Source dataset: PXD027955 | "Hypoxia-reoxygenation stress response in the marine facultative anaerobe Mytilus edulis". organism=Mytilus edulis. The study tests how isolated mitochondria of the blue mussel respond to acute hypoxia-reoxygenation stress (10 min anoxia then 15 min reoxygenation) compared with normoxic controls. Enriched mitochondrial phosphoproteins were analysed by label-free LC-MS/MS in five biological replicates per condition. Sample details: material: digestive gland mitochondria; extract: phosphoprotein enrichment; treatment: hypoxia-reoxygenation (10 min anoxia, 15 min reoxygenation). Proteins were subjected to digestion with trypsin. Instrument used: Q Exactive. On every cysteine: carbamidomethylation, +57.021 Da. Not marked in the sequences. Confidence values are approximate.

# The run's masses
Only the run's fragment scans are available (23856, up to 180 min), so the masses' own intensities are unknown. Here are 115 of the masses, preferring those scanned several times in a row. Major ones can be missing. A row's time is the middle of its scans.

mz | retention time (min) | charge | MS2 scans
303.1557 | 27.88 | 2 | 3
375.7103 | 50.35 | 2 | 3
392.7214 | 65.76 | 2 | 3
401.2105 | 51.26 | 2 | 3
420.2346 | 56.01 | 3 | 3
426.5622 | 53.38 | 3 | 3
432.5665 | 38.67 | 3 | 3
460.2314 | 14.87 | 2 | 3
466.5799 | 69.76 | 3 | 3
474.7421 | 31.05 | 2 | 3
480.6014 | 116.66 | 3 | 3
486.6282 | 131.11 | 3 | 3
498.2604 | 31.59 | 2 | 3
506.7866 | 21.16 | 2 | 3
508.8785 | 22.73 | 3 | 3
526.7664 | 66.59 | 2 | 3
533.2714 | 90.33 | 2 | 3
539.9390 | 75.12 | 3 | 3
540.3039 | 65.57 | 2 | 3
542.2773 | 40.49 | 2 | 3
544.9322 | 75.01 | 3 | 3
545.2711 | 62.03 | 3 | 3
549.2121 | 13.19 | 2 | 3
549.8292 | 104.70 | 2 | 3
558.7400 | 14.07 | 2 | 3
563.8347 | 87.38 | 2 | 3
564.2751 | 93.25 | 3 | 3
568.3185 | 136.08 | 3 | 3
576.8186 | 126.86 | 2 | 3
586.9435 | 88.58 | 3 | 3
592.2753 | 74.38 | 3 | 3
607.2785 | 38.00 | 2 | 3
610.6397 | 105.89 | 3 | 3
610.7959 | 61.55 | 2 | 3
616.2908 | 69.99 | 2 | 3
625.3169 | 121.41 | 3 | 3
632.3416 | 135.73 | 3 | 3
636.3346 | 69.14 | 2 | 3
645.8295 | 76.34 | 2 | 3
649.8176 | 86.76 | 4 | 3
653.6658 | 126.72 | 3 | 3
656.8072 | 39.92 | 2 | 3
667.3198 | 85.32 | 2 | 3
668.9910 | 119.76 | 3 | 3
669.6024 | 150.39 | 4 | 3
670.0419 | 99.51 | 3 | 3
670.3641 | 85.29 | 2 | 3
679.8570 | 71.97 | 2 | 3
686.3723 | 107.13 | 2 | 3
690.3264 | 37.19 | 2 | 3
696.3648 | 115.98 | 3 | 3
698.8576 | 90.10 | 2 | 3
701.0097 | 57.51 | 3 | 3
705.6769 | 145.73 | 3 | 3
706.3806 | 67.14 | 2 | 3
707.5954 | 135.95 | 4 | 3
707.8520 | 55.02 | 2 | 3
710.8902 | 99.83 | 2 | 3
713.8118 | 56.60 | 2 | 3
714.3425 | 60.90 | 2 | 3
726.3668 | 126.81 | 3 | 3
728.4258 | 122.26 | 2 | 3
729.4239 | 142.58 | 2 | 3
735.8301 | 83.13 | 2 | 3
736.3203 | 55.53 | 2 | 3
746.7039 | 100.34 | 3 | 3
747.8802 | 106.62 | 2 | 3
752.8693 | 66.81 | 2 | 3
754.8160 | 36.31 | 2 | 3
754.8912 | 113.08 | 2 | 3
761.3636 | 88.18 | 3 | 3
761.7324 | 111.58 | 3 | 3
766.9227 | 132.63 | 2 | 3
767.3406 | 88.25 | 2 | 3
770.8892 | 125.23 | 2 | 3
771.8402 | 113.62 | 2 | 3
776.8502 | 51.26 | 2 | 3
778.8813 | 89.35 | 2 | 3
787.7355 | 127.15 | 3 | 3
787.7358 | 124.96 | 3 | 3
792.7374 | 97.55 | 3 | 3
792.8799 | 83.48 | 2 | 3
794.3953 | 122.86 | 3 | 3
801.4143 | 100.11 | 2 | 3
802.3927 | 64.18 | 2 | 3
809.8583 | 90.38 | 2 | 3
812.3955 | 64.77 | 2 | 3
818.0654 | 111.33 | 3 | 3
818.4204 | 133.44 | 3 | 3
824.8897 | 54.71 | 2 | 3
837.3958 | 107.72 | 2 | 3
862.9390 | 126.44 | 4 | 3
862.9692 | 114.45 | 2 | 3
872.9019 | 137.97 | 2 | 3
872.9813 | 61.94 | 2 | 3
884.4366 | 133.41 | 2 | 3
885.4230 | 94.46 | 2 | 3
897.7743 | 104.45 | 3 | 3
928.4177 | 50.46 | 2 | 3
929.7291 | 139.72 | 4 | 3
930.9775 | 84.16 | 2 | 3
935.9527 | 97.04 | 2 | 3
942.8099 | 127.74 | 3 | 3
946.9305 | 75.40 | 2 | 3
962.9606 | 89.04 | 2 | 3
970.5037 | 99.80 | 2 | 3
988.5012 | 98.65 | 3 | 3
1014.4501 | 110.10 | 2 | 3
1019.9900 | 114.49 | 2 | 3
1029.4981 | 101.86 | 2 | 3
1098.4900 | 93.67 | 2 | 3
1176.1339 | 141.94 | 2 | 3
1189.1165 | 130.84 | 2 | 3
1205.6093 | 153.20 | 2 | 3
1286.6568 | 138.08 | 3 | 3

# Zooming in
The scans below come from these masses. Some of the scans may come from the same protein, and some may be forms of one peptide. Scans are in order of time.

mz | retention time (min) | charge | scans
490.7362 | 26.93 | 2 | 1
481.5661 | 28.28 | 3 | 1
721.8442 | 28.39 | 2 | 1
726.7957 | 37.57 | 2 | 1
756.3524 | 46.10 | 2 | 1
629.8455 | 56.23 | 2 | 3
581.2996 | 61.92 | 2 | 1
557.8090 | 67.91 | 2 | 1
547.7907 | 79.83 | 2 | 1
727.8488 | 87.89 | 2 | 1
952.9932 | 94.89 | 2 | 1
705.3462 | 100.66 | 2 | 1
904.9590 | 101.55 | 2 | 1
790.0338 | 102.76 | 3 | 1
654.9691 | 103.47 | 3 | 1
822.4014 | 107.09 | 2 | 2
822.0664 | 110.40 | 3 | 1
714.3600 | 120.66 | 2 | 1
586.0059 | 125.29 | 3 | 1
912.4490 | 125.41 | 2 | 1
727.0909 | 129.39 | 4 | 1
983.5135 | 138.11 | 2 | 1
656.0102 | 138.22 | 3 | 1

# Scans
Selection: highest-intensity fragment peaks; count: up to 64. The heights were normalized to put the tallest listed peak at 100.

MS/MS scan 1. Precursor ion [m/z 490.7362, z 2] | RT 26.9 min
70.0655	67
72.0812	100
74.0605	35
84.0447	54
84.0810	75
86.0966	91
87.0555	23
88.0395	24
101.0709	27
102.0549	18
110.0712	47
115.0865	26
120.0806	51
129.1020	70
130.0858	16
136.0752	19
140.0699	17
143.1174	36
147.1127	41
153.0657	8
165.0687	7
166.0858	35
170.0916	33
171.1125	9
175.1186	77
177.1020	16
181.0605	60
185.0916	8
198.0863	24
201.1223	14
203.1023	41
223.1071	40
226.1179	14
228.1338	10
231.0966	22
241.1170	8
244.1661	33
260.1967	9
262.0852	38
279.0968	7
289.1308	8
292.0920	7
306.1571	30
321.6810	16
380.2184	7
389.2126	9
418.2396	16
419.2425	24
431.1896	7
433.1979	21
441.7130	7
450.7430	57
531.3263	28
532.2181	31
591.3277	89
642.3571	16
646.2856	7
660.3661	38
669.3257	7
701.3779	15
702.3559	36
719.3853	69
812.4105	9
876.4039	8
Annotation:
- 175.1186: y1
- 306.1571: y2
- 419.2425: y3
- 591.3277: y5
- 719.3853: y6
- 262.0852: b2
- 289.1308: y2-NH3
- 701.3779: y6-H2O
- 702.3559: y6-NH3
- 198.0863: b2-CH4SO
- 87.0555: a1
- 74.0605: immonium T
- 84.0447: immonium Q-NH3
- 86.0966: immonium L/I
- 101.0709: immonium Q
Assignment: NM[Oxidation]QTALMR
Chance of being right: 0.99
Protein: ABC-type glutathione-S-conjugate transporter (MEDL_58074, A0A8S3UR05)

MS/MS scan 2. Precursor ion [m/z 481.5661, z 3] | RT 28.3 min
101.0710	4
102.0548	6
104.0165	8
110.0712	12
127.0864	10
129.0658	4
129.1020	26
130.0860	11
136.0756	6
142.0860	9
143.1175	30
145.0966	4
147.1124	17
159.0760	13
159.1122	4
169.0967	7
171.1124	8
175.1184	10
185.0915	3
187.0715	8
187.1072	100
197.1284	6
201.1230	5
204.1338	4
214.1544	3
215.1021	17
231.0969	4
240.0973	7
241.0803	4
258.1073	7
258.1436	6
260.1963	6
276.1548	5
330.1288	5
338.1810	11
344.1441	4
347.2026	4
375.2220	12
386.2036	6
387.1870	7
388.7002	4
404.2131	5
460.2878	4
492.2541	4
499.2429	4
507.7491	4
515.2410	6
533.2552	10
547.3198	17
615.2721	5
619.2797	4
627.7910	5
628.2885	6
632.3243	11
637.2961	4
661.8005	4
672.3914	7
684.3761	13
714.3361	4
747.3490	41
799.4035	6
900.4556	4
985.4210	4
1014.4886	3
Annotation:
- 175.1184: y1
- 347.2026: y3
- 460.2878: y4
- 547.3198: y5
- 684.3761: y6
- 799.4035: y7
- 900.4556: y8
- 1014.4886: y9
- 507.7491: y9++
- 171.1124: b2
- 499.2429: y9-NH3++
- 627.7910: y11-H2O++
- 143.1175: a2
- 338.1810: internal-HSL
- 102.0548: immonium E
- 110.0712: immonium H
- 628.2885: y11-H2O++ isotope
Assignment: AVEENTDHSLTAR
Chance of being right: 0.99
Protein: TTC7 (MEDL_64937, A0A8S3VAK3)

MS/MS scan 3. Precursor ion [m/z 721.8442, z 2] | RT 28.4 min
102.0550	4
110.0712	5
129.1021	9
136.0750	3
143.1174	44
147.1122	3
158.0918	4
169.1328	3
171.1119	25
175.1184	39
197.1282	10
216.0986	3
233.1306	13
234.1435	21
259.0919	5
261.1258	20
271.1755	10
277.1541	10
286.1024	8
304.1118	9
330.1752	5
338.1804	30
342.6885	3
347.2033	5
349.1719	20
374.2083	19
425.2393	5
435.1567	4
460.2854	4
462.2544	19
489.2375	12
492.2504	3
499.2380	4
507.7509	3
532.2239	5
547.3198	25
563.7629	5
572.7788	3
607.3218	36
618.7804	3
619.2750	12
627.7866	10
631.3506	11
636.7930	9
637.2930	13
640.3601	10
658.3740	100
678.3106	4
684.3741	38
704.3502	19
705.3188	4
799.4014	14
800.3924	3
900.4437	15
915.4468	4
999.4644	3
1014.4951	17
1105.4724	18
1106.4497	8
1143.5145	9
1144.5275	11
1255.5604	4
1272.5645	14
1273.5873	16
The same neutral mass as scan 2, at another charge and at about the same time. The peaks in common include that scan's y3, y4, y5, y6, y7, y8, y9 and y9++.
Annotation:
- 175.1184: y1
- 347.2033: y3
- 460.2854: y4
- 547.3198: y5
- 684.3741: y6
- 342.6885: y6++
- 799.4014: y7
- 900.4437: y8
- 1014.4951: y9
- 507.7509: y9++
- 1143.5145: y10
- 1272.5645: y11
- 636.7930: y11++
- 171.1119: b2
- 158.0918: y1-NH3
- 330.1752: y3-NH3
- 499.2380: y9-NH3++
- 563.7629: y10-NH3++
- 1255.5604: y11-NH3
- 627.7866: y11-H2O++
- 143.1174: a2
- 338.1804: internal-HSL
- 102.0550: immonium E
- 110.0712: immonium H
- 637.2930: y11++ isotope
- 1144.5275: y10 isotope
Assignment: AVEENTDHSLTAR
Chance of being right: 0.99
Protein: TTC7 (MEDL_64937, A0A8S3VAK3)

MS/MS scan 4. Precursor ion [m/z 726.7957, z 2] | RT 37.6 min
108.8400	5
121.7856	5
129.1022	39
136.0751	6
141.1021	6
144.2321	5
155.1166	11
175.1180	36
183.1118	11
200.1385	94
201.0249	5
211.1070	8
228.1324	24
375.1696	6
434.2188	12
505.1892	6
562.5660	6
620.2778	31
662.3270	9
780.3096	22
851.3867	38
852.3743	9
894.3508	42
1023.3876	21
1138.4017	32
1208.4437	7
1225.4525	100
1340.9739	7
Annotation:
- 175.1180: y1
- 434.2188: y3
- 620.2778: y5
- 780.3096: y6
- 894.3508: y7
- 1023.3876: y8
- 1225.4525: y10
- 228.1324: b2
- 211.1070: b2-NH3
- 200.1385: a2
Assignment: NLSDENCGECVR
Chance of being right: 0.99
Protein: Zinc finger protein-like 1,Zinc finger protein-like 1 homolog (MEDL_53129, A0A8S3UBA1)

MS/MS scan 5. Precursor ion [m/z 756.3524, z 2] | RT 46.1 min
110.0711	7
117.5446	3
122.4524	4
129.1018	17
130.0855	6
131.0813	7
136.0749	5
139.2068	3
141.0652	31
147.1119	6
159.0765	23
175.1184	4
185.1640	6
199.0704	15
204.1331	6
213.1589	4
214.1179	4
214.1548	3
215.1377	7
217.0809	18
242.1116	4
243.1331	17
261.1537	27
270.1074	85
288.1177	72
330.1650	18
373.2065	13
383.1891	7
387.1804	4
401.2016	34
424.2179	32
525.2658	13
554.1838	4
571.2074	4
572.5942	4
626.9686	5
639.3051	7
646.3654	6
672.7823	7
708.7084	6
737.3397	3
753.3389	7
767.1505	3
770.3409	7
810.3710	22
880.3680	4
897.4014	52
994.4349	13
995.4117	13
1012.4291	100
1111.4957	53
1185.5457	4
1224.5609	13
Annotation:
- 147.1119: y1
- 204.1331: y2
- 261.1537: y3
- 424.2179: y4
- 525.2658: y5
- 639.3051: y6
- 810.3710: y8
- 897.4014: y9
- 1012.4291: y10
- 1111.4957: y11
- 159.0765: b2
- 288.1177: b3
- 401.2016: b4
- 129.1018: y1-H2O
- 130.0855: y1-NH3
- 880.3680: y9-NH3
- 141.0652: b2-H2O
- 270.1074: b3-H2O
- 383.1891: b4-H2O
- 131.0813: a2
- 373.2065: a4
- 185.1640: internal-LV-CO
- 199.0704: internal-SE-H2O
- 213.1589: internal-LV
- 215.1377: internal-EL-CO
- 217.0809: internal-SE
- 243.1331: internal-EL
- 330.1650: internal-SEL
- 136.0749: immonium Y
Assignment: ASELVDSGNNTYGGK
Chance of being right: 0.99
Protein: Sterol carrier protein 2 (MEDL_47350, A0A8S3TTA5)

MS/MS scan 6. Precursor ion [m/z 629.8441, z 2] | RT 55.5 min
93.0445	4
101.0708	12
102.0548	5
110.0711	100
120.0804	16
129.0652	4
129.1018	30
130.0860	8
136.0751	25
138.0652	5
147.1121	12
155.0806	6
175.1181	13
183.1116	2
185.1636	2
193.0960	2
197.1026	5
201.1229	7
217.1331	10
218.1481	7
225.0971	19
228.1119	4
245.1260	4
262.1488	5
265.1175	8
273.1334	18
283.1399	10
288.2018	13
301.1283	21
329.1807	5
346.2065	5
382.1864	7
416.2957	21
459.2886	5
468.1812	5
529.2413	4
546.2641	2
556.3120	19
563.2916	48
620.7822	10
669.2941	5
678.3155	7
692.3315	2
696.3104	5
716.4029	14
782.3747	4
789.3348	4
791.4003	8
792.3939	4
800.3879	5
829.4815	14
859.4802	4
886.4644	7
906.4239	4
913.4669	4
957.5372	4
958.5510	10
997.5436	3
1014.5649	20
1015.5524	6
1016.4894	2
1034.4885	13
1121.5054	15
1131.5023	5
Annotation:
- 147.1121: y1
- 218.1481: y2
- 346.2065: y3
- 459.2886: y4
- 859.4802: y8
- 958.5510: y9
- 301.1283: b2
- 529.2413: b4
- 800.3879: b7
- 913.4669: b8
- 129.1018: y1-H2O
- 130.0860: y1-NH3
- 201.1229: y2-NH3
- 329.1807: y3-NH3
- 382.1864: b3-H2O
- 669.2941: b6-H2O
- 782.3747: b7-H2O
- 273.1334: a2
- 101.0708: immonium Q
- 102.0548: immonium E
- 110.0711: immonium H
- 136.0751: immonium Y
Assignment: HYVEASLLQAK
Chance of being right: 0.99
Protein: TTC7 (MEDL_64937, A0A8S3VAK3)

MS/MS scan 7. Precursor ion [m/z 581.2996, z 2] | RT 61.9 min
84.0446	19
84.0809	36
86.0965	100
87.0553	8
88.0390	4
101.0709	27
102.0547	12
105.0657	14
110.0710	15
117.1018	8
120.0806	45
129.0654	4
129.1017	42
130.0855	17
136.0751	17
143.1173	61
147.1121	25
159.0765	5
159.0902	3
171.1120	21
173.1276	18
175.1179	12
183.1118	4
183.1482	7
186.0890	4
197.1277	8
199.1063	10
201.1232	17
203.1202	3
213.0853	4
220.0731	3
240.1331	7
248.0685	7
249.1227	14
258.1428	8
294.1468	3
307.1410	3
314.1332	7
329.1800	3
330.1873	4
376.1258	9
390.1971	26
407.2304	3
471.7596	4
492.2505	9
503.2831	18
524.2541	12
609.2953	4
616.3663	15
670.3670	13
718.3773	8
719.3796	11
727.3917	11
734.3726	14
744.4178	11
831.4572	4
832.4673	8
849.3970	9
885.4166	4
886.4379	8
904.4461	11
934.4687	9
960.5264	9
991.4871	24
Annotation:
- 147.1121: y1
- 390.1971: y4
- 503.2831: y5
- 616.3663: y6
- 744.4178: y7
- 904.4461: y8
- 991.4871: y9
- 171.1120: b2
- 258.1428: b3
- 886.4379: b9
- 129.1017: y1-H2O
- 130.0855: y1-NH3
- 727.3917: y7-NH3
- 240.1331: b3-H2O
- 143.1173: a2
- 173.1276: internal-IS-CO
- 183.1118: internal-IS-H2O
- 201.1232: internal-IS
- 220.0731: internal-SC-CO
- 248.0685: internal-SC
- 376.1258: internal-SCQ
- 84.0446: immonium E-H2O
- 84.0809: immonium K-NH3
- 86.0965: immonium L/I
- 101.0709: immonium Q
- 102.0547: immonium E
Assignment: GISCQILGGEK
Chance of being right: 0.99
Protein: ABC-type glutathione-S-conjugate transporter (MEDL_58074, A0A8S3UR05)

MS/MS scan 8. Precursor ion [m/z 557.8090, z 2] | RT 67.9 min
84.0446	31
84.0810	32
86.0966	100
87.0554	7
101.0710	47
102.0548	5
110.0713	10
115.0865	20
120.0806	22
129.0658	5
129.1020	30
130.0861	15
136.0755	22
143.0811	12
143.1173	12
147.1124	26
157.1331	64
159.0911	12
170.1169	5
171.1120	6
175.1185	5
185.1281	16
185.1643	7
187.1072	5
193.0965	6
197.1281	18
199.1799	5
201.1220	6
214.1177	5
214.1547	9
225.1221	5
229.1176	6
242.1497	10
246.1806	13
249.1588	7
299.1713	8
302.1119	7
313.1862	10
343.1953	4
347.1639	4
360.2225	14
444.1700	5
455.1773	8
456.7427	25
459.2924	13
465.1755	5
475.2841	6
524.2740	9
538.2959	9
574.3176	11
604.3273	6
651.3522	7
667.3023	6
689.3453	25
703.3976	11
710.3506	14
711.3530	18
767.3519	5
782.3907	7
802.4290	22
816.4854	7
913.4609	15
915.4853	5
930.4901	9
Annotation:
- 147.1124: y1
- 246.1806: y2
- 360.2225: y3
- 459.2924: y4
- 574.3176: y5
- 689.3453: y6
- 802.4290: y7
- 930.4901: y8
- 185.1281: b2
- 313.1862: b3
- 129.1020: y1-H2O
- 130.0861: y1-NH3
- 343.1953: y3-NH3
- 913.4609: y8-NH3
- 456.7427: y8-H2O++
- 524.2740: b5-NH3
- 157.1331: a2
- 201.1220: internal-LD-CO
- 214.1177: internal-VN
- 214.1547: internal-IQ-CO
- 229.1176: internal-LD
- 242.1497: internal-IQ
- 444.1700: internal-DDVN
- 84.0446: immonium Q-NH3
- 84.0810: immonium K-NH3
- 86.0966: immonium L/I
- 87.0554: immonium N
- 101.0710: immonium Q
Assignment: AIQLDDVNVK
Chance of being right: 0.99
Protein: beta-glucosidase (MEDL_24504, A0A8S3RPA1)

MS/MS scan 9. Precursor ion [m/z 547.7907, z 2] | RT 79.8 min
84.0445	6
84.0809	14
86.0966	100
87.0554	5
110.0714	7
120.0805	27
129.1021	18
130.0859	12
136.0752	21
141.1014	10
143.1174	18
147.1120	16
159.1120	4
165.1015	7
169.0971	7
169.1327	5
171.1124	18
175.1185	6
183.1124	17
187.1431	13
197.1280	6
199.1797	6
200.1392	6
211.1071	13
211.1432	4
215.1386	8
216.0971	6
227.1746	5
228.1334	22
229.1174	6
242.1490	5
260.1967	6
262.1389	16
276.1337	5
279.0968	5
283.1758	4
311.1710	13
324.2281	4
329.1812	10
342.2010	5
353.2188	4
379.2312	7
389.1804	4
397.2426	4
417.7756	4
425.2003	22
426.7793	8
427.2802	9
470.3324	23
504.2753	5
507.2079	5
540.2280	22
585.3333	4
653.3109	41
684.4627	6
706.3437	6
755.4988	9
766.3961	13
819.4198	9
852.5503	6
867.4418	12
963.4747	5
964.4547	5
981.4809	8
Annotation:
- 147.1120: y1
- 262.1389: y2
- 425.2003: y3
- 540.2280: y4
- 653.3109: y5
- 766.3961: y6
- 867.4418: y7
- 981.4809: y8
- 228.1334: b2
- 329.1812: b3
- 129.1021: y1-H2O
- 130.0859: y1-NH3
- 963.4747: y8-H2O
- 964.4547: y8-NH3
- 211.1071: b2-NH3
- 311.1710: b3-H2O
- 200.1392: a2
- 187.1431: internal-TI-CO
- 197.1280: internal-TI-H2O
- 199.1797: internal-IL-CO
- 215.1386: internal-TI
- 216.0971: internal-NT
- 227.1746: internal-IL
- 229.1174: internal-LD
- 279.0968: internal-DY
- 342.2010: internal-ILD
- 507.2079: internal-LDYD
- 84.0809: immonium K-NH3
- 86.0966: immonium L/I
- 87.0554: immonium N
- 136.0752: immonium Y
Assignment: LNTILDYDK
Chance of being right: 0.99
Protein: ABC-type glutathione-S-conjugate transporter (MEDL_58074, A0A8S3UR05)
Probable second peptide in the scan: AVAPATIPILK (2+, m/z 547.35): b2 171.1124, b3 242.1490, y2 260.1967, y4 470.3324, y6 684.4627, y7 755.4988, y8 852.5503

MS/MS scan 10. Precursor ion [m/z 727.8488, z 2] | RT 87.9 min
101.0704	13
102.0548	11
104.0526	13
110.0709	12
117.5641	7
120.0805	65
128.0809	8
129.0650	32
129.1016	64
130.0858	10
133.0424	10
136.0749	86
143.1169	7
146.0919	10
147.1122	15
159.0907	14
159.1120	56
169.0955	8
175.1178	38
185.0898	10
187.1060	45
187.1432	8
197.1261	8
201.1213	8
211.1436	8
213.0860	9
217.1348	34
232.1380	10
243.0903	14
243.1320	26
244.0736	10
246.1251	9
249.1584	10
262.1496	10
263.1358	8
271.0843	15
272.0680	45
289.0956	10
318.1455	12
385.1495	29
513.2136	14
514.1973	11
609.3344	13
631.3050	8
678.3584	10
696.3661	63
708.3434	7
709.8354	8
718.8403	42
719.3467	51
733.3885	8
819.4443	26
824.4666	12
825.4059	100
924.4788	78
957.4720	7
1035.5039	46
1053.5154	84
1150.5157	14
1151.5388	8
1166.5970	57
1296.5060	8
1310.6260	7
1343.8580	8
Annotation:
- 175.1178: y1
- 262.1496: y2
- 609.3344: y5
- 696.3661: y6
- 825.4059: y7
- 924.4788: y8
- 1053.5154: y9
- 1166.5970: y10
- 289.0956: b2
- 678.3584: y6-H2O
- 1035.5039: y9-H2O
- 271.0843: b2-H2O
- 272.0680: b2-NH3
- 385.1495: b3-NH3
- 513.2136: b4-H2O
- 514.1973: b4-NH3
- 101.0704: a1
- 718.8403: prec-H2O++
- 201.1213: internal-LS
- 243.1320: internal-LE
- 102.0548: immonium E
- 120.0805: immonium F
- 133.0424: immonium C(cam)
- 719.3467: prec-H2O++ isotope
Assignment: QCLEVESSFLSR
Chance of being right: 0.99
Protein: ABC-type glutathione-S-conjugate transporter (MEDL_58074, A0A8S3UR05)

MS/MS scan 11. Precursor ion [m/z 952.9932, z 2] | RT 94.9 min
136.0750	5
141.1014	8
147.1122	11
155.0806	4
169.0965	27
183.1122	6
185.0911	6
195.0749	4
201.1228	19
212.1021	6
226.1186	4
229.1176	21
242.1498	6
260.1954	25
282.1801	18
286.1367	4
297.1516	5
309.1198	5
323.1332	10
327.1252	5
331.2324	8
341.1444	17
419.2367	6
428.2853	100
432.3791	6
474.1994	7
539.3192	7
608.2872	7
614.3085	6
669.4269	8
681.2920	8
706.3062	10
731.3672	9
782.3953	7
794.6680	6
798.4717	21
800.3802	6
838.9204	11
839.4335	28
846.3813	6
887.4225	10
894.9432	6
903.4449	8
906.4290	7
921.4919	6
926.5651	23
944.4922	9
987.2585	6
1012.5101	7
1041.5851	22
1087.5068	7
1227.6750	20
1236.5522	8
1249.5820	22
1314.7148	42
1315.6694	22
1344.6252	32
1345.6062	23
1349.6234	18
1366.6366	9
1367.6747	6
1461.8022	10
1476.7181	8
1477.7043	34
Annotation:
- 147.1122: y1
- 260.1954: y2
- 331.2324: y3
- 428.2853: y4
- 669.4269: y6
- 798.4717: y7
- 926.5651: y8
- 1041.5851: y9
- 1227.6750: y10
- 1314.7148: y11
- 1461.8022: y12
- 838.9204: y15++
- 903.4449: y16++
- 229.1176: b2
- 286.1367: b3
- 1236.5522: b11
- 1349.6234: b12
- 1477.7043: b13
- 539.3192: y5-NH3
- 894.9432: y16-NH3++
- 846.3813: b8-H2O
- 201.1228: a2
- 944.4922: prec-NH3++
- 141.1014: internal-PA-CO
- 169.0965: internal-PA
- 226.1186: internal-QP
- 242.1498: internal-LQ
- 282.1801: internal-PAL
Assignment: VEGGTFSWDKELQPALK
Chance of being right: 0.99
Protein: ABC-type glutathione-S-conjugate transporter (MEDL_58074, A0A8S3UR05)

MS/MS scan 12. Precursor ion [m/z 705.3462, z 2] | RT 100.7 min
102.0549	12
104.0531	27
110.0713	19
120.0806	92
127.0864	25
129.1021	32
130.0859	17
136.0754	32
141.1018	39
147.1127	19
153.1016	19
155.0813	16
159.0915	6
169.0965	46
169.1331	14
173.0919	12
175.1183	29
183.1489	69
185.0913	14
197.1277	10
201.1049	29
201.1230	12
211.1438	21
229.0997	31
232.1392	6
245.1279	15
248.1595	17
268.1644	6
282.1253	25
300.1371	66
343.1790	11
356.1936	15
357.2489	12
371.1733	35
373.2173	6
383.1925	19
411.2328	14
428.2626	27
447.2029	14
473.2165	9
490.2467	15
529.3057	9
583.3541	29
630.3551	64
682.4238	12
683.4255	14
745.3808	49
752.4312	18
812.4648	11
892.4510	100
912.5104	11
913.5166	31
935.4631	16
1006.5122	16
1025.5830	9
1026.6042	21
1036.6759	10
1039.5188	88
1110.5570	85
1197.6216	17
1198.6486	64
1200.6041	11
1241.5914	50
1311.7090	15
Annotation:
- 175.1183: y1
- 232.1392: y2
- 428.2626: y4
- 529.3057: y5
- 630.3551: y6
- 745.3808: y7
- 892.4510: y8
- 1039.5188: y9
- 1110.5570: y10
- 1241.5914: y11
- 169.0965: b2
- 300.1371: b3
- 371.1733: b4
- 411.2328: y4-NH3
- 282.1253: b3-H2O
- 141.1018: a2
- 343.1790: a4
- 169.1331: internal-PV-CO
- 197.1277: internal-PV
- 201.1049: internal-PM-CO
- 229.0997: internal-PM
- 447.2029: internal-PMAF
- 104.0531: immonium M
- 120.0806: immonium F
Assignment: APMAFFDTTPVGR
Chance of being right: 0.99
Protein: ABC-type glutathione-S-conjugate transporter (MEDL_58074, A0A8S3UR05)

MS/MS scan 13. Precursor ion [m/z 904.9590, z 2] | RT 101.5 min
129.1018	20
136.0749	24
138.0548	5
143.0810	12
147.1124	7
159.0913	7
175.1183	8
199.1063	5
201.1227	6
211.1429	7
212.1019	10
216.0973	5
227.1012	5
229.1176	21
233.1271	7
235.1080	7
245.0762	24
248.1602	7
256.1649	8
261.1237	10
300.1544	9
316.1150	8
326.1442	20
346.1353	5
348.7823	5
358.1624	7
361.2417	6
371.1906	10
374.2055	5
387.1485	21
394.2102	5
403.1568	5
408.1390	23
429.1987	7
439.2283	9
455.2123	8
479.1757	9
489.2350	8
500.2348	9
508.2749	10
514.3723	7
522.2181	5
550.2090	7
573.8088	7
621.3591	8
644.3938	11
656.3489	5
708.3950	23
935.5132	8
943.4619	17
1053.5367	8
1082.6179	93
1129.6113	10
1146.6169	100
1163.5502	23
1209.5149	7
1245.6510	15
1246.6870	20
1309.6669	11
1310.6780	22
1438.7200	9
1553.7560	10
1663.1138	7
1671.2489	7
Annotation:
- 147.1124: y1
- 248.1602: y2
- 361.2417: y3
- 508.2749: y4
- 621.3591: y5
- 708.3950: y6
- 935.5132: y8
- 1146.6169: y10
- 573.8088: y10++
- 1309.6669: y11
- 1438.7200: y12
- 1553.7560: y13
- 143.0810: b2
- 256.1649: b3
- 371.1906: b4
- 500.2348: b5
- 129.1018: y1-H2O
- 644.3938: y6-CH4SO
- 1082.6179: y10-CH4SO
- 300.1544: internal-ALD
- 326.1442: internal-PNN
- 358.1624: internal-LDE
- 408.1390: internal-DEY
- 429.1987: internal-ALDE
- 439.2283: internal-PNNL
- 136.0749: immonium Y
Assignment: AALDEYPNNLSLM[Oxidation]LTK
Chance of being right: 0.99
Protein: TTC7 (MEDL_64937, A0A8S3VAK3)

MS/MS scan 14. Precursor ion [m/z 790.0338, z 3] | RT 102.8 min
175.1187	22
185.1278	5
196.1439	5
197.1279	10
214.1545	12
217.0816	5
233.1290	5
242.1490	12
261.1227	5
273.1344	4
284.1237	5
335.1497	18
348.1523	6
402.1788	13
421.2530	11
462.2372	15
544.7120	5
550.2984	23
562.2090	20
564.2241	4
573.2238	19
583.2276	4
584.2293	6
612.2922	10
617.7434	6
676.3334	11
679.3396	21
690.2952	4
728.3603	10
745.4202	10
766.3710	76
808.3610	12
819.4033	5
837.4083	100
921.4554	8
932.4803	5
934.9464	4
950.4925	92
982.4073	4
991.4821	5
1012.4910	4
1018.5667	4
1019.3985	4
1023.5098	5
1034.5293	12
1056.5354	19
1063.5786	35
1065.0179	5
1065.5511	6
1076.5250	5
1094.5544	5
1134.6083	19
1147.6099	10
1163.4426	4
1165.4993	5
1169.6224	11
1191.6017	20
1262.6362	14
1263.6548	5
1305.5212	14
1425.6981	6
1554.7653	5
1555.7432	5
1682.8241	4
Annotation:
- 175.1187: y1
- 421.2530: y3
- 550.2984: y4
- 679.3396: y5
- 766.3710: y6
- 837.4083: y7
- 950.4925: y8
- 1063.5786: y9
- 1134.6083: y10
- 242.1490: b2
- 402.1788: b3
- 562.2090: b4
- 1019.3985: b9
- 1163.4426: b11
- 1305.5212: b13
- 819.4033: y7-H2O
- 932.4803: y8-H2O
- 214.1545: a2
- 185.1278: internal-AI
- 217.0816: internal-SE
Assignment: LQCCPTSDGSGAAILASEEFVR
Chance of being right: 0.99
Protein: Sterol carrier protein 2 (MEDL_47350, A0A8S3TTA5)

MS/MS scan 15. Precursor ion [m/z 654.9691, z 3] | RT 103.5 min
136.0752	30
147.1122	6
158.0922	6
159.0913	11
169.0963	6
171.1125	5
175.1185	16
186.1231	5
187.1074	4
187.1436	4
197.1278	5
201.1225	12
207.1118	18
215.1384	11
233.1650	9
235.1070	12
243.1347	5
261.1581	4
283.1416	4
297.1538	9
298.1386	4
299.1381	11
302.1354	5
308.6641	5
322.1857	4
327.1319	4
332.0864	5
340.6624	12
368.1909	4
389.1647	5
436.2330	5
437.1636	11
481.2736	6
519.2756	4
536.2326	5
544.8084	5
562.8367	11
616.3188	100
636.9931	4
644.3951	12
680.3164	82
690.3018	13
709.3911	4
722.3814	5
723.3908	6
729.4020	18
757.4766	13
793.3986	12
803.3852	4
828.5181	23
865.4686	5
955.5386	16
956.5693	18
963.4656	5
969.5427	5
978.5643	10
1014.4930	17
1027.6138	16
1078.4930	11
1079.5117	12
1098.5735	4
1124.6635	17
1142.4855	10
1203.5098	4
Annotation:
- 175.1185: y1
- 322.1857: y2
- 436.2330: y3
- 680.3164: y5
- 340.6624: y5++
- 793.3986: y6
- 1142.4855: y9
- 235.1070: b2
- 437.1636: b4
- 536.2326: b5
- 158.0922: y1-NH3
- 616.3188: y5-CH4SO
- 308.6641: y5-CH4SO++
- 729.4020: y6-CH4SO
- 963.4656: y8-CH4SO
- 1078.4930: y9-CH4SO
- 690.3018: b7-H2O
- 803.3852: b8-H2O
- 207.1118: a2
- 302.1354: internal-SDV
- 389.1647: internal-SSDV
Assignment: FSSDVATIDSM[Oxidation]LPM[Oxidation]NFR
Chance of being right: 0.99
Protein: ABC-type glutathione-S-conjugate transporter (MEDL_58074, A0A8S3UR05)

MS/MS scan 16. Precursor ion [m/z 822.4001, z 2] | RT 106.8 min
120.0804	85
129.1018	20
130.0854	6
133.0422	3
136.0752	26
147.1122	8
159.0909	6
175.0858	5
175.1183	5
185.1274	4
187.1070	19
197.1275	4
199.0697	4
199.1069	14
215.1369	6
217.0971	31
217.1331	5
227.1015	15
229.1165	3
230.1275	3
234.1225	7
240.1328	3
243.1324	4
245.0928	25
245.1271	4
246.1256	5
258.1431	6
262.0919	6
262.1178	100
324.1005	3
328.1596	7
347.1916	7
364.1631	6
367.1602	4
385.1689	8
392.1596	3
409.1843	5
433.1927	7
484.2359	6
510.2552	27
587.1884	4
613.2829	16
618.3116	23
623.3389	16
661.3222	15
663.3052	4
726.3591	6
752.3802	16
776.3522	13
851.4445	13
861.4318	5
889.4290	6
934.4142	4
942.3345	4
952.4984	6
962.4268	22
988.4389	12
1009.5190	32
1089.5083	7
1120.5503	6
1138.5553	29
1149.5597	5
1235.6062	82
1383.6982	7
Annotation:
- 147.1122: y1
- 347.1916: y3
- 510.2552: y4
- 623.3389: y5
- 752.3802: y6
- 851.4445: y7
- 952.4984: y8
- 1009.5190: y9
- 1138.5553: y10
- 1235.6062: y11
- 618.3116: y11++
- 262.1178: b2
- 409.1843: b3
- 129.1018: y1-H2O
- 130.0854: y1-NH3
- 258.1431: y2-H2O
- 1120.5503: y10-H2O
- 245.0928: b2-NH3
- 392.1596: b3-NH3
- 234.1225: a2
- 199.1069: internal-PE-CO
- 215.1369: internal-EL-CO
- 217.1331: internal-FP-CO
- 227.1015: internal-PE
- 229.1165: internal-VE
- 243.1324: internal-EL
- 245.1271: internal-FP
- 385.1689: internal-PEGT
- 484.2359: internal-PEGTV
- 613.2829: internal-PEGTVE
- 120.0804: immonium F
- 136.0752: immonium Y
Assignment: FNFPEGTVELYAEK
Chance of being right: 0.99
Protein: 40S ribosomal protein S3 (MEDL_56750, A0A8S3UUA7)

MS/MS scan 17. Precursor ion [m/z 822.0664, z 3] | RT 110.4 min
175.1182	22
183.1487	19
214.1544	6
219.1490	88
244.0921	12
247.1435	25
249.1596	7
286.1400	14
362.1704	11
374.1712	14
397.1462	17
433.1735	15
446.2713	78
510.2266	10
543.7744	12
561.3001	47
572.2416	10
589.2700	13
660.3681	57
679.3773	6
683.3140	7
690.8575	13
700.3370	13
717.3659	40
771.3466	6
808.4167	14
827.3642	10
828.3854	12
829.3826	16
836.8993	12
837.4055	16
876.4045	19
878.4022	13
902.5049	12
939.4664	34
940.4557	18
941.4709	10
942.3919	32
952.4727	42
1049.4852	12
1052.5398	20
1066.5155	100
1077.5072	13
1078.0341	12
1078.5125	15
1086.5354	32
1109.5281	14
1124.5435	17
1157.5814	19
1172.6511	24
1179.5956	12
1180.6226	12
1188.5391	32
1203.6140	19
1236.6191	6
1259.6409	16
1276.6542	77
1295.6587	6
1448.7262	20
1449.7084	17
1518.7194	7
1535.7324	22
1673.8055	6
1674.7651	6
Annotation:
- 175.1182: y1
- 446.2713: y4
- 561.3001: y5
- 660.3681: y6
- 952.4727: y8
- 1066.5155: y9
- 1179.5956: y10
- 1276.6542: y11
- 1535.7324: y14
- 836.8993: y15++
- 1109.5281: y20++
- 247.1435: b2
- 362.1704: b3
- 1188.5391: b11
- 1049.4852: y9-NH3
- 1518.7194: y14-NH3
- 828.3854: y15-NH3++
- 1124.5435: b11-CH4SO
- 219.1490: a2
- 244.0921: internal-NE
- 286.1400: internal-DGL
- 397.1462: internal-HSGD
- 433.1735: internal-DGLM[Oxidation]
- 837.4055: y15++ isotope
Assignment: FVDGLM[Oxidation]IHSGDPINEYVDTAVR
Chance of being right: 0.99
Protein: 40S ribosomal protein S3 (MEDL_56750, A0A8S3UUA7)

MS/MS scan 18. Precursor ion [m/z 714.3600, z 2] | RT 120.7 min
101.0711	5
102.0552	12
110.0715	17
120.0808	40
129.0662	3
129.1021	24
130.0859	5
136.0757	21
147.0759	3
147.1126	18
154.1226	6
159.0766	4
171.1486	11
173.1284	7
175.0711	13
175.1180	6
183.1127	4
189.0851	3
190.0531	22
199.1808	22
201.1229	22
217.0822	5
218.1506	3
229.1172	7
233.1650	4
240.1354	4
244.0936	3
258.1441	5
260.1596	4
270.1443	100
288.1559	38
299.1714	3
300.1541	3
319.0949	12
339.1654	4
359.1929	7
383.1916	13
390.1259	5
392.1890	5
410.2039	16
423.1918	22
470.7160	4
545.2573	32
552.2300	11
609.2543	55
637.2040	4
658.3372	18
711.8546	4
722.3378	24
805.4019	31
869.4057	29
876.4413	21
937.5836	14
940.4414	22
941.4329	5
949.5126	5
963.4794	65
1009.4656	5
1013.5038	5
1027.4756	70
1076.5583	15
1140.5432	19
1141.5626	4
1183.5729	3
Annotation:
- 147.1126: y1
- 423.1918: y3
- 552.2300: y4
- 609.2543: y5
- 722.3378: y6
- 869.4057: y7
- 940.4414: y8
- 1027.4756: y9
- 175.0711: b2
- 288.1559: b3
- 129.1021: y1-H2O
- 130.0859: y1-NH3
- 258.1441: y2-H2O
- 359.1929: y3-CH4SO
- 545.2573: y5-CH4SO
- 658.3372: y6-CH4SO
- 876.4413: y8-CH4SO
- 963.4794: y9-CH4SO
- 1009.4656: y9-H2O
- 1076.5583: y10-CH4SO
- 270.1443: b3-H2O
- 147.0759: a2
- 260.1596: a3
- 159.0766: internal-SA
- 173.1284: internal-SL-CO
- 183.1127: internal-SL-H2O
- 201.1229: internal-SL
- 300.1541: internal-LGE
- 102.0552: immonium E
- 120.0808: immonium F
Assignment: SSLISAFLGEM[Oxidation]EK
Chance of being right: 0.99
Protein: a variant or close relative of ABC-type glutathione-S-conjugate transporter (MEDL_58074, A0A8S3UR05)

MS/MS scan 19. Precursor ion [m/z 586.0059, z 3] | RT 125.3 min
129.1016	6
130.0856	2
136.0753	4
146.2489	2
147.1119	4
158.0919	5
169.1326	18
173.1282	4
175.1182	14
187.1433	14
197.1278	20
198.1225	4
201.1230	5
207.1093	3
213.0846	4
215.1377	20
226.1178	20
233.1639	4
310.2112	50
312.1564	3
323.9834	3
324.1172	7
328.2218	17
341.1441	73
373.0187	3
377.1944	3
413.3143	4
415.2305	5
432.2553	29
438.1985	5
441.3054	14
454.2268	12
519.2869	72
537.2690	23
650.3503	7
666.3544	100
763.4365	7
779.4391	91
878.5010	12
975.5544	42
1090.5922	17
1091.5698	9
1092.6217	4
Annotation:
- 175.1182: y1
- 432.2553: y4
- 519.2869: y5
- 666.3544: y6
- 779.4391: y7
- 975.5544: y9
- 1090.5922: y10
- 215.1377: b2
- 328.2218: b3
- 441.3054: b4
- 878.5010: b8
- 158.0919: y1-NH3
- 415.2305: y4-NH3
- 197.1278: b2-H2O
- 310.2112: b3-H2O
- 763.4365: b7-H2O
- 187.1433: a2
- 173.1282: internal-SL-CO
- 198.1225: internal-PQ-CO
- 201.1230: internal-SL
- 213.0846: internal-DP
- 226.1178: internal-PQ
- 312.1564: internal-DPV
- 341.1441: internal-PQD
- 438.1985: internal-PQDP
- 454.2268: internal-LPQD
- 650.3503: internal-PQDPVL
Assignment: LTILPQDPVLFSGSLR
Chance of being right: 0.80
Lower-ranked matches: ITIIPQDPVLFSGSLR, probability 0.15
The sequence fits with Ile and with Leu.
Protein: ABC-type glutathione-S-conjugate transporter (MEDL_58074, A0A8S3UR05)

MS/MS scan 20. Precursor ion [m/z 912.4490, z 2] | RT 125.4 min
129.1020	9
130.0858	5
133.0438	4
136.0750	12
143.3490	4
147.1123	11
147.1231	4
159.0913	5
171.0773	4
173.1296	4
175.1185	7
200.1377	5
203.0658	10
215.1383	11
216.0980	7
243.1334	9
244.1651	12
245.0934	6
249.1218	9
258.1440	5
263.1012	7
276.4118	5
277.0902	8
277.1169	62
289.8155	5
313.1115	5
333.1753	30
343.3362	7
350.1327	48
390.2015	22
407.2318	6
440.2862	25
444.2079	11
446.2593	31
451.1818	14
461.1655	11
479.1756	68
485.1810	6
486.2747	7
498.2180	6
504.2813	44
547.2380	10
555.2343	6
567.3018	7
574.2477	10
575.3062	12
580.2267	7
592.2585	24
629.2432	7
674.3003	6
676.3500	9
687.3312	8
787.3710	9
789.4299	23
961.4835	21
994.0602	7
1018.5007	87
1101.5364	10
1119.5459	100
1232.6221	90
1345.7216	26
Annotation:
- 147.1123: y1
- 333.1753: y3
- 446.2593: y4
- 575.3062: y5
- 676.3500: y6
- 789.4299: y7
- 961.4835: y9
- 1018.5007: y10
- 1119.5459: y11
- 1232.6221: y12
- 1345.7216: y13
- 203.0658: b2
- 350.1327: b3
- 479.1756: b4
- 592.2585: b5
- 129.1020: y1-H2O
- 130.0858: y1-NH3
- 258.1440: y2-H2O
- 1101.5364: y11-H2O
- 461.1655: b4-H2O
- 574.2477: b5-H2O
- 687.3312: b6-H2O
- 451.1818: a4
- 215.1383: internal-LT
- 216.0980: internal-TGG
- 243.1334: internal-EI
- 249.1218: internal-FE-CO
- 263.1012: internal-DF
- 277.1169: internal-FE
- 390.2015: internal-FEI
Assignment: SDFEILTGGDLTEIGEK
Chance of being right: 0.99
Protein: ABC-type glutathione-S-conjugate transporter (MEDL_58074, A0A8S3UR05)

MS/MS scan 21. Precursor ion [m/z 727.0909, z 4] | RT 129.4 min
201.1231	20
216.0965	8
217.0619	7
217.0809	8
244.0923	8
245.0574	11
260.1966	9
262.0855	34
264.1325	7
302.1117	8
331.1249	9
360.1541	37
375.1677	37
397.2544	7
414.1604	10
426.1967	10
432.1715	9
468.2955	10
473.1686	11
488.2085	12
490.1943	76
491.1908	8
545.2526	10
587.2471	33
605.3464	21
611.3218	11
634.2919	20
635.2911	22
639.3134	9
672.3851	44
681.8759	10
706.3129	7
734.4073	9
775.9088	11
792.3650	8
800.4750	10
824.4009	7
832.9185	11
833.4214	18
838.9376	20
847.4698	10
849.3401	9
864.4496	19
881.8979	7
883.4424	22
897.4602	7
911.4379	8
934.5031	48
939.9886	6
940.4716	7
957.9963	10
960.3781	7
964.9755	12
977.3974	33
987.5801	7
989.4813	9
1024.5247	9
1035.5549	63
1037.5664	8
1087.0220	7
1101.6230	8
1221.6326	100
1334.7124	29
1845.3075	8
Annotation:
- 260.1966: y2
- 397.2544: y3
- 468.2955: y4
- 605.3464: y5
- 847.4698: y7
- 934.5031: y8
- 1035.5549: y9
- 1221.6326: y10
- 611.3218: y10++
- 1334.7124: y11
- 832.9185: y14++
- 883.4424: y15++
- 964.9755: y16++
- 262.0855: b2
- 375.1677: b3
- 490.1943: b4
- 587.2471: b5
- 849.3401: b7
- 977.3974: b8
- 824.4009: y14-NH3++
- 245.0574: b2-NH3
- 426.1967: b4-CH4SO
- 473.1686: b4-NH3
- 960.3781: b8-NH3
- 201.1231: internal-SL
- 216.0965: internal-SQ
- 217.0809: internal-TD
- 244.0923: internal-DQ
- 331.1249: internal-DSQ
- 360.1541: internal-DPF
- 432.1715: internal-TDSQ
- 488.2085: internal-PFDQ
- 833.4214: y14++ isotope
Assignment: M[Oxidation]NLDPFDQYTDSQIWTSLEHAHLK
Chance of being right: 0.99
Protein: ABC-type glutathione-S-conjugate transporter (MEDL_58074, A0A8S3UR05)

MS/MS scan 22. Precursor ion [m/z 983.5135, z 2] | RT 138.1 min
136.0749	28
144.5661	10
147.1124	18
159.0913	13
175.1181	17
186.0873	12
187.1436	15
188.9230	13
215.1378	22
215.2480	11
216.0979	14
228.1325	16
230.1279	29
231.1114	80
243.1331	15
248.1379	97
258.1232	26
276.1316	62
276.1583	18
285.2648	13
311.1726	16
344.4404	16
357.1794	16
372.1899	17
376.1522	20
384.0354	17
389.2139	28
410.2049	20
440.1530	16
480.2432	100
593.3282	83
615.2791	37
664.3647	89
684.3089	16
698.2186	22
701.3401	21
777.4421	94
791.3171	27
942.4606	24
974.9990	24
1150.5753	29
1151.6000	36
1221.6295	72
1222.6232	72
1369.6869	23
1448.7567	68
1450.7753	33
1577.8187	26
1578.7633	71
Annotation:
- 147.1124: y1
- 276.1583: y2
- 480.2432: y4
- 593.3282: y5
- 664.3647: y6
- 777.4421: y7
- 1150.5753: y10
- 1221.6295: y11
- 1448.7567: y14
- 1577.8187: y15
- 276.1316: b2
- 389.2139: b3
- 258.1232: b2-H2O
- 372.1899: b3-NH3
- 615.2791: b6-NH3
- 248.1379: a2
- 974.9990: prec-NH3++
- 186.0873: internal-AN
- 215.1378: internal-IE-CO
- 228.1325: internal-GGL
- 243.1331: internal-IE
- 1222.6232: y11 isotope
Assignment: QFIEGGLANCVLALGFEK
Chance of being right: 0.99
Protein: Sterol carrier protein 2 (MEDL_47350, A0A8S3TTA5)

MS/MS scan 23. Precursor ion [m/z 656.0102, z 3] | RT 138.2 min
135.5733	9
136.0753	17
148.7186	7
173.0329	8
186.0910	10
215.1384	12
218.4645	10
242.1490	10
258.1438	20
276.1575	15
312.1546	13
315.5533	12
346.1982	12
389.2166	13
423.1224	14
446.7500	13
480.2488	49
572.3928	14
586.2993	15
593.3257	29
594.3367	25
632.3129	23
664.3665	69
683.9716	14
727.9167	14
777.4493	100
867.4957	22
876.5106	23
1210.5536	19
Same neutral mass as scan 22, in a different charge state and at about the same time. Recurring here: scan 22's b3, y2, y4, y5, y6 and y7.
Annotation:
- 276.1575: y2
- 480.2488: y4
- 593.3257: y5
- 664.3665: y6
- 777.4493: y7
- 876.5106: y8
- 389.2166: b3
- 632.3129: b6
- 258.1438: y2-H2O
- 242.1490: internal-GLA
Assignment: QFIEGGLANCVLALGFEK
Chance of being right: 0.90
Protein: Sterol carrier protein 2 (MEDL_47350, A0A8S3TTA5)

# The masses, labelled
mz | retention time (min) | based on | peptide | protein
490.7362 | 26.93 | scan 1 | NM[Oxidation]QTALMR | ABC-type glutathione-S-conjugate transporter (A0A8S3UR05)
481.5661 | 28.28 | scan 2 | AVEENTDHSLTAR | TTC7 (A0A8S3VAK3)
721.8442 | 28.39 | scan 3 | AVEENTDHSLTAR | TTC7 (A0A8S3VAK3)
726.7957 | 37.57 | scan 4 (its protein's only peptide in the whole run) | NLSDENCGECVR | Zinc finger protein-like 1,Zinc finger protein-like 1 homolog (A0A8S3UBA1) (rests on one peptide)
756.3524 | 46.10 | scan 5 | ASELVDSGNNTYGGK | Sterol carrier protein 2 (A0A8S3TTA5)
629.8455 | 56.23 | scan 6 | HYVEASLLQAK | TTC7 (A0A8S3VAK3)
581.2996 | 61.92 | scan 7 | GISCQILGGEK | ABC-type glutathione-S-conjugate transporter (A0A8S3UR05)
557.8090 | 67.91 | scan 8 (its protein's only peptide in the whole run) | AIQLDDVNVK | beta-glucosidase (A0A8S3RPA1) (rests on one peptide)
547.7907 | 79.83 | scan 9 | LNTILDYDK | ABC-type glutathione-S-conjugate transporter (A0A8S3UR05)
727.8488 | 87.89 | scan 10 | QCLEVESSFLSR | ABC-type glutathione-S-conjugate transporter (A0A8S3UR05)
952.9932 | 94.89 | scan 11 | VEGGTFSWDKELQPALK | ABC-type glutathione-S-conjugate transporter (A0A8S3UR05)
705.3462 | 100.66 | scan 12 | APMAFFDTTPVGR | ABC-type glutathione-S-conjugate transporter (A0A8S3UR05)
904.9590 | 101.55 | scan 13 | AALDEYPNNLSLM[Oxidation]LTK | TTC7 (A0A8S3VAK3)
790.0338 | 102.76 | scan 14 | LQCCPTSDGSGAAILASEEFVR | Sterol carrier protein 2 (A0A8S3TTA5)
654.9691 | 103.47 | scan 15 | FSSDVATIDSM[Oxidation]LPM[Oxidation]NFR | ABC-type glutathione-S-conjugate transporter (A0A8S3UR05)
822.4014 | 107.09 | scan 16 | FNFPEGTVELYAEK | 40S ribosomal protein S3 (A0A8S3UUA7)
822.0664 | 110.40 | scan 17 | FVDGLM[Oxidation]IHSGDPINEYVDTAVR | 40S ribosomal protein S3 (A0A8S3UUA7)
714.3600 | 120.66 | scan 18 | SSLISAFLGEM[Oxidation]EK | a variant or close relative of ABC-type glutathione-S-conjugate transporter (A0A8S3UR05)
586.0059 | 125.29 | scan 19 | LTILPQDPVLFSGSLR (I or L uncertain) | ABC-type glutathione-S-conjugate transporter (A0A8S3UR05)
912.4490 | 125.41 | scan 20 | SDFEILTGGDLTEIGEK | ABC-type glutathione-S-conjugate transporter (A0A8S3UR05)
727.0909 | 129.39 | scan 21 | M[Oxidation]NLDPFDQYTDSQIWTSLEHAHLK | ABC-type glutathione-S-conjugate transporter (A0A8S3UR05)
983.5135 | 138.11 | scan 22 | QFIEGGLANCVLALGFEK | Sterol carrier protein 2 (A0A8S3TTA5)
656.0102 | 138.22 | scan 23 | QFIEGGLANCVLALGFEK | Sterol carrier protein 2 (A0A8S3TTA5)

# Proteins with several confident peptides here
- Scans 1, 7, 9, 10, 11, 12, 15, 18, 19, 20 and 21: 11 peptides of ABC-type glutathione-S-conjugate transporter (MEDL_58074, A0A8S3UR05) or of its close relatives.
- Scans 2, 3, 6 and 13: 3 peptides of TTC7 (MEDL_64937, A0A8S3VAK3). These scans cover residues 91-101, 409-421 and 524-539 of its 799 residues.
- Scans 5, 14, 22 and 23: 3 peptides of Sterol carrier protein 2 (MEDL_47350, A0A8S3TTA5). These scans cover residues 105-122, 221-242 and 326-340 of its 540 residues.
- Scans 16 and 17: 2 peptides of 40S ribosomal protein S3 (MEDL_56750, A0A8S3UUA7). These scans cover residues 77-90 and 152-173 of its 273 residues.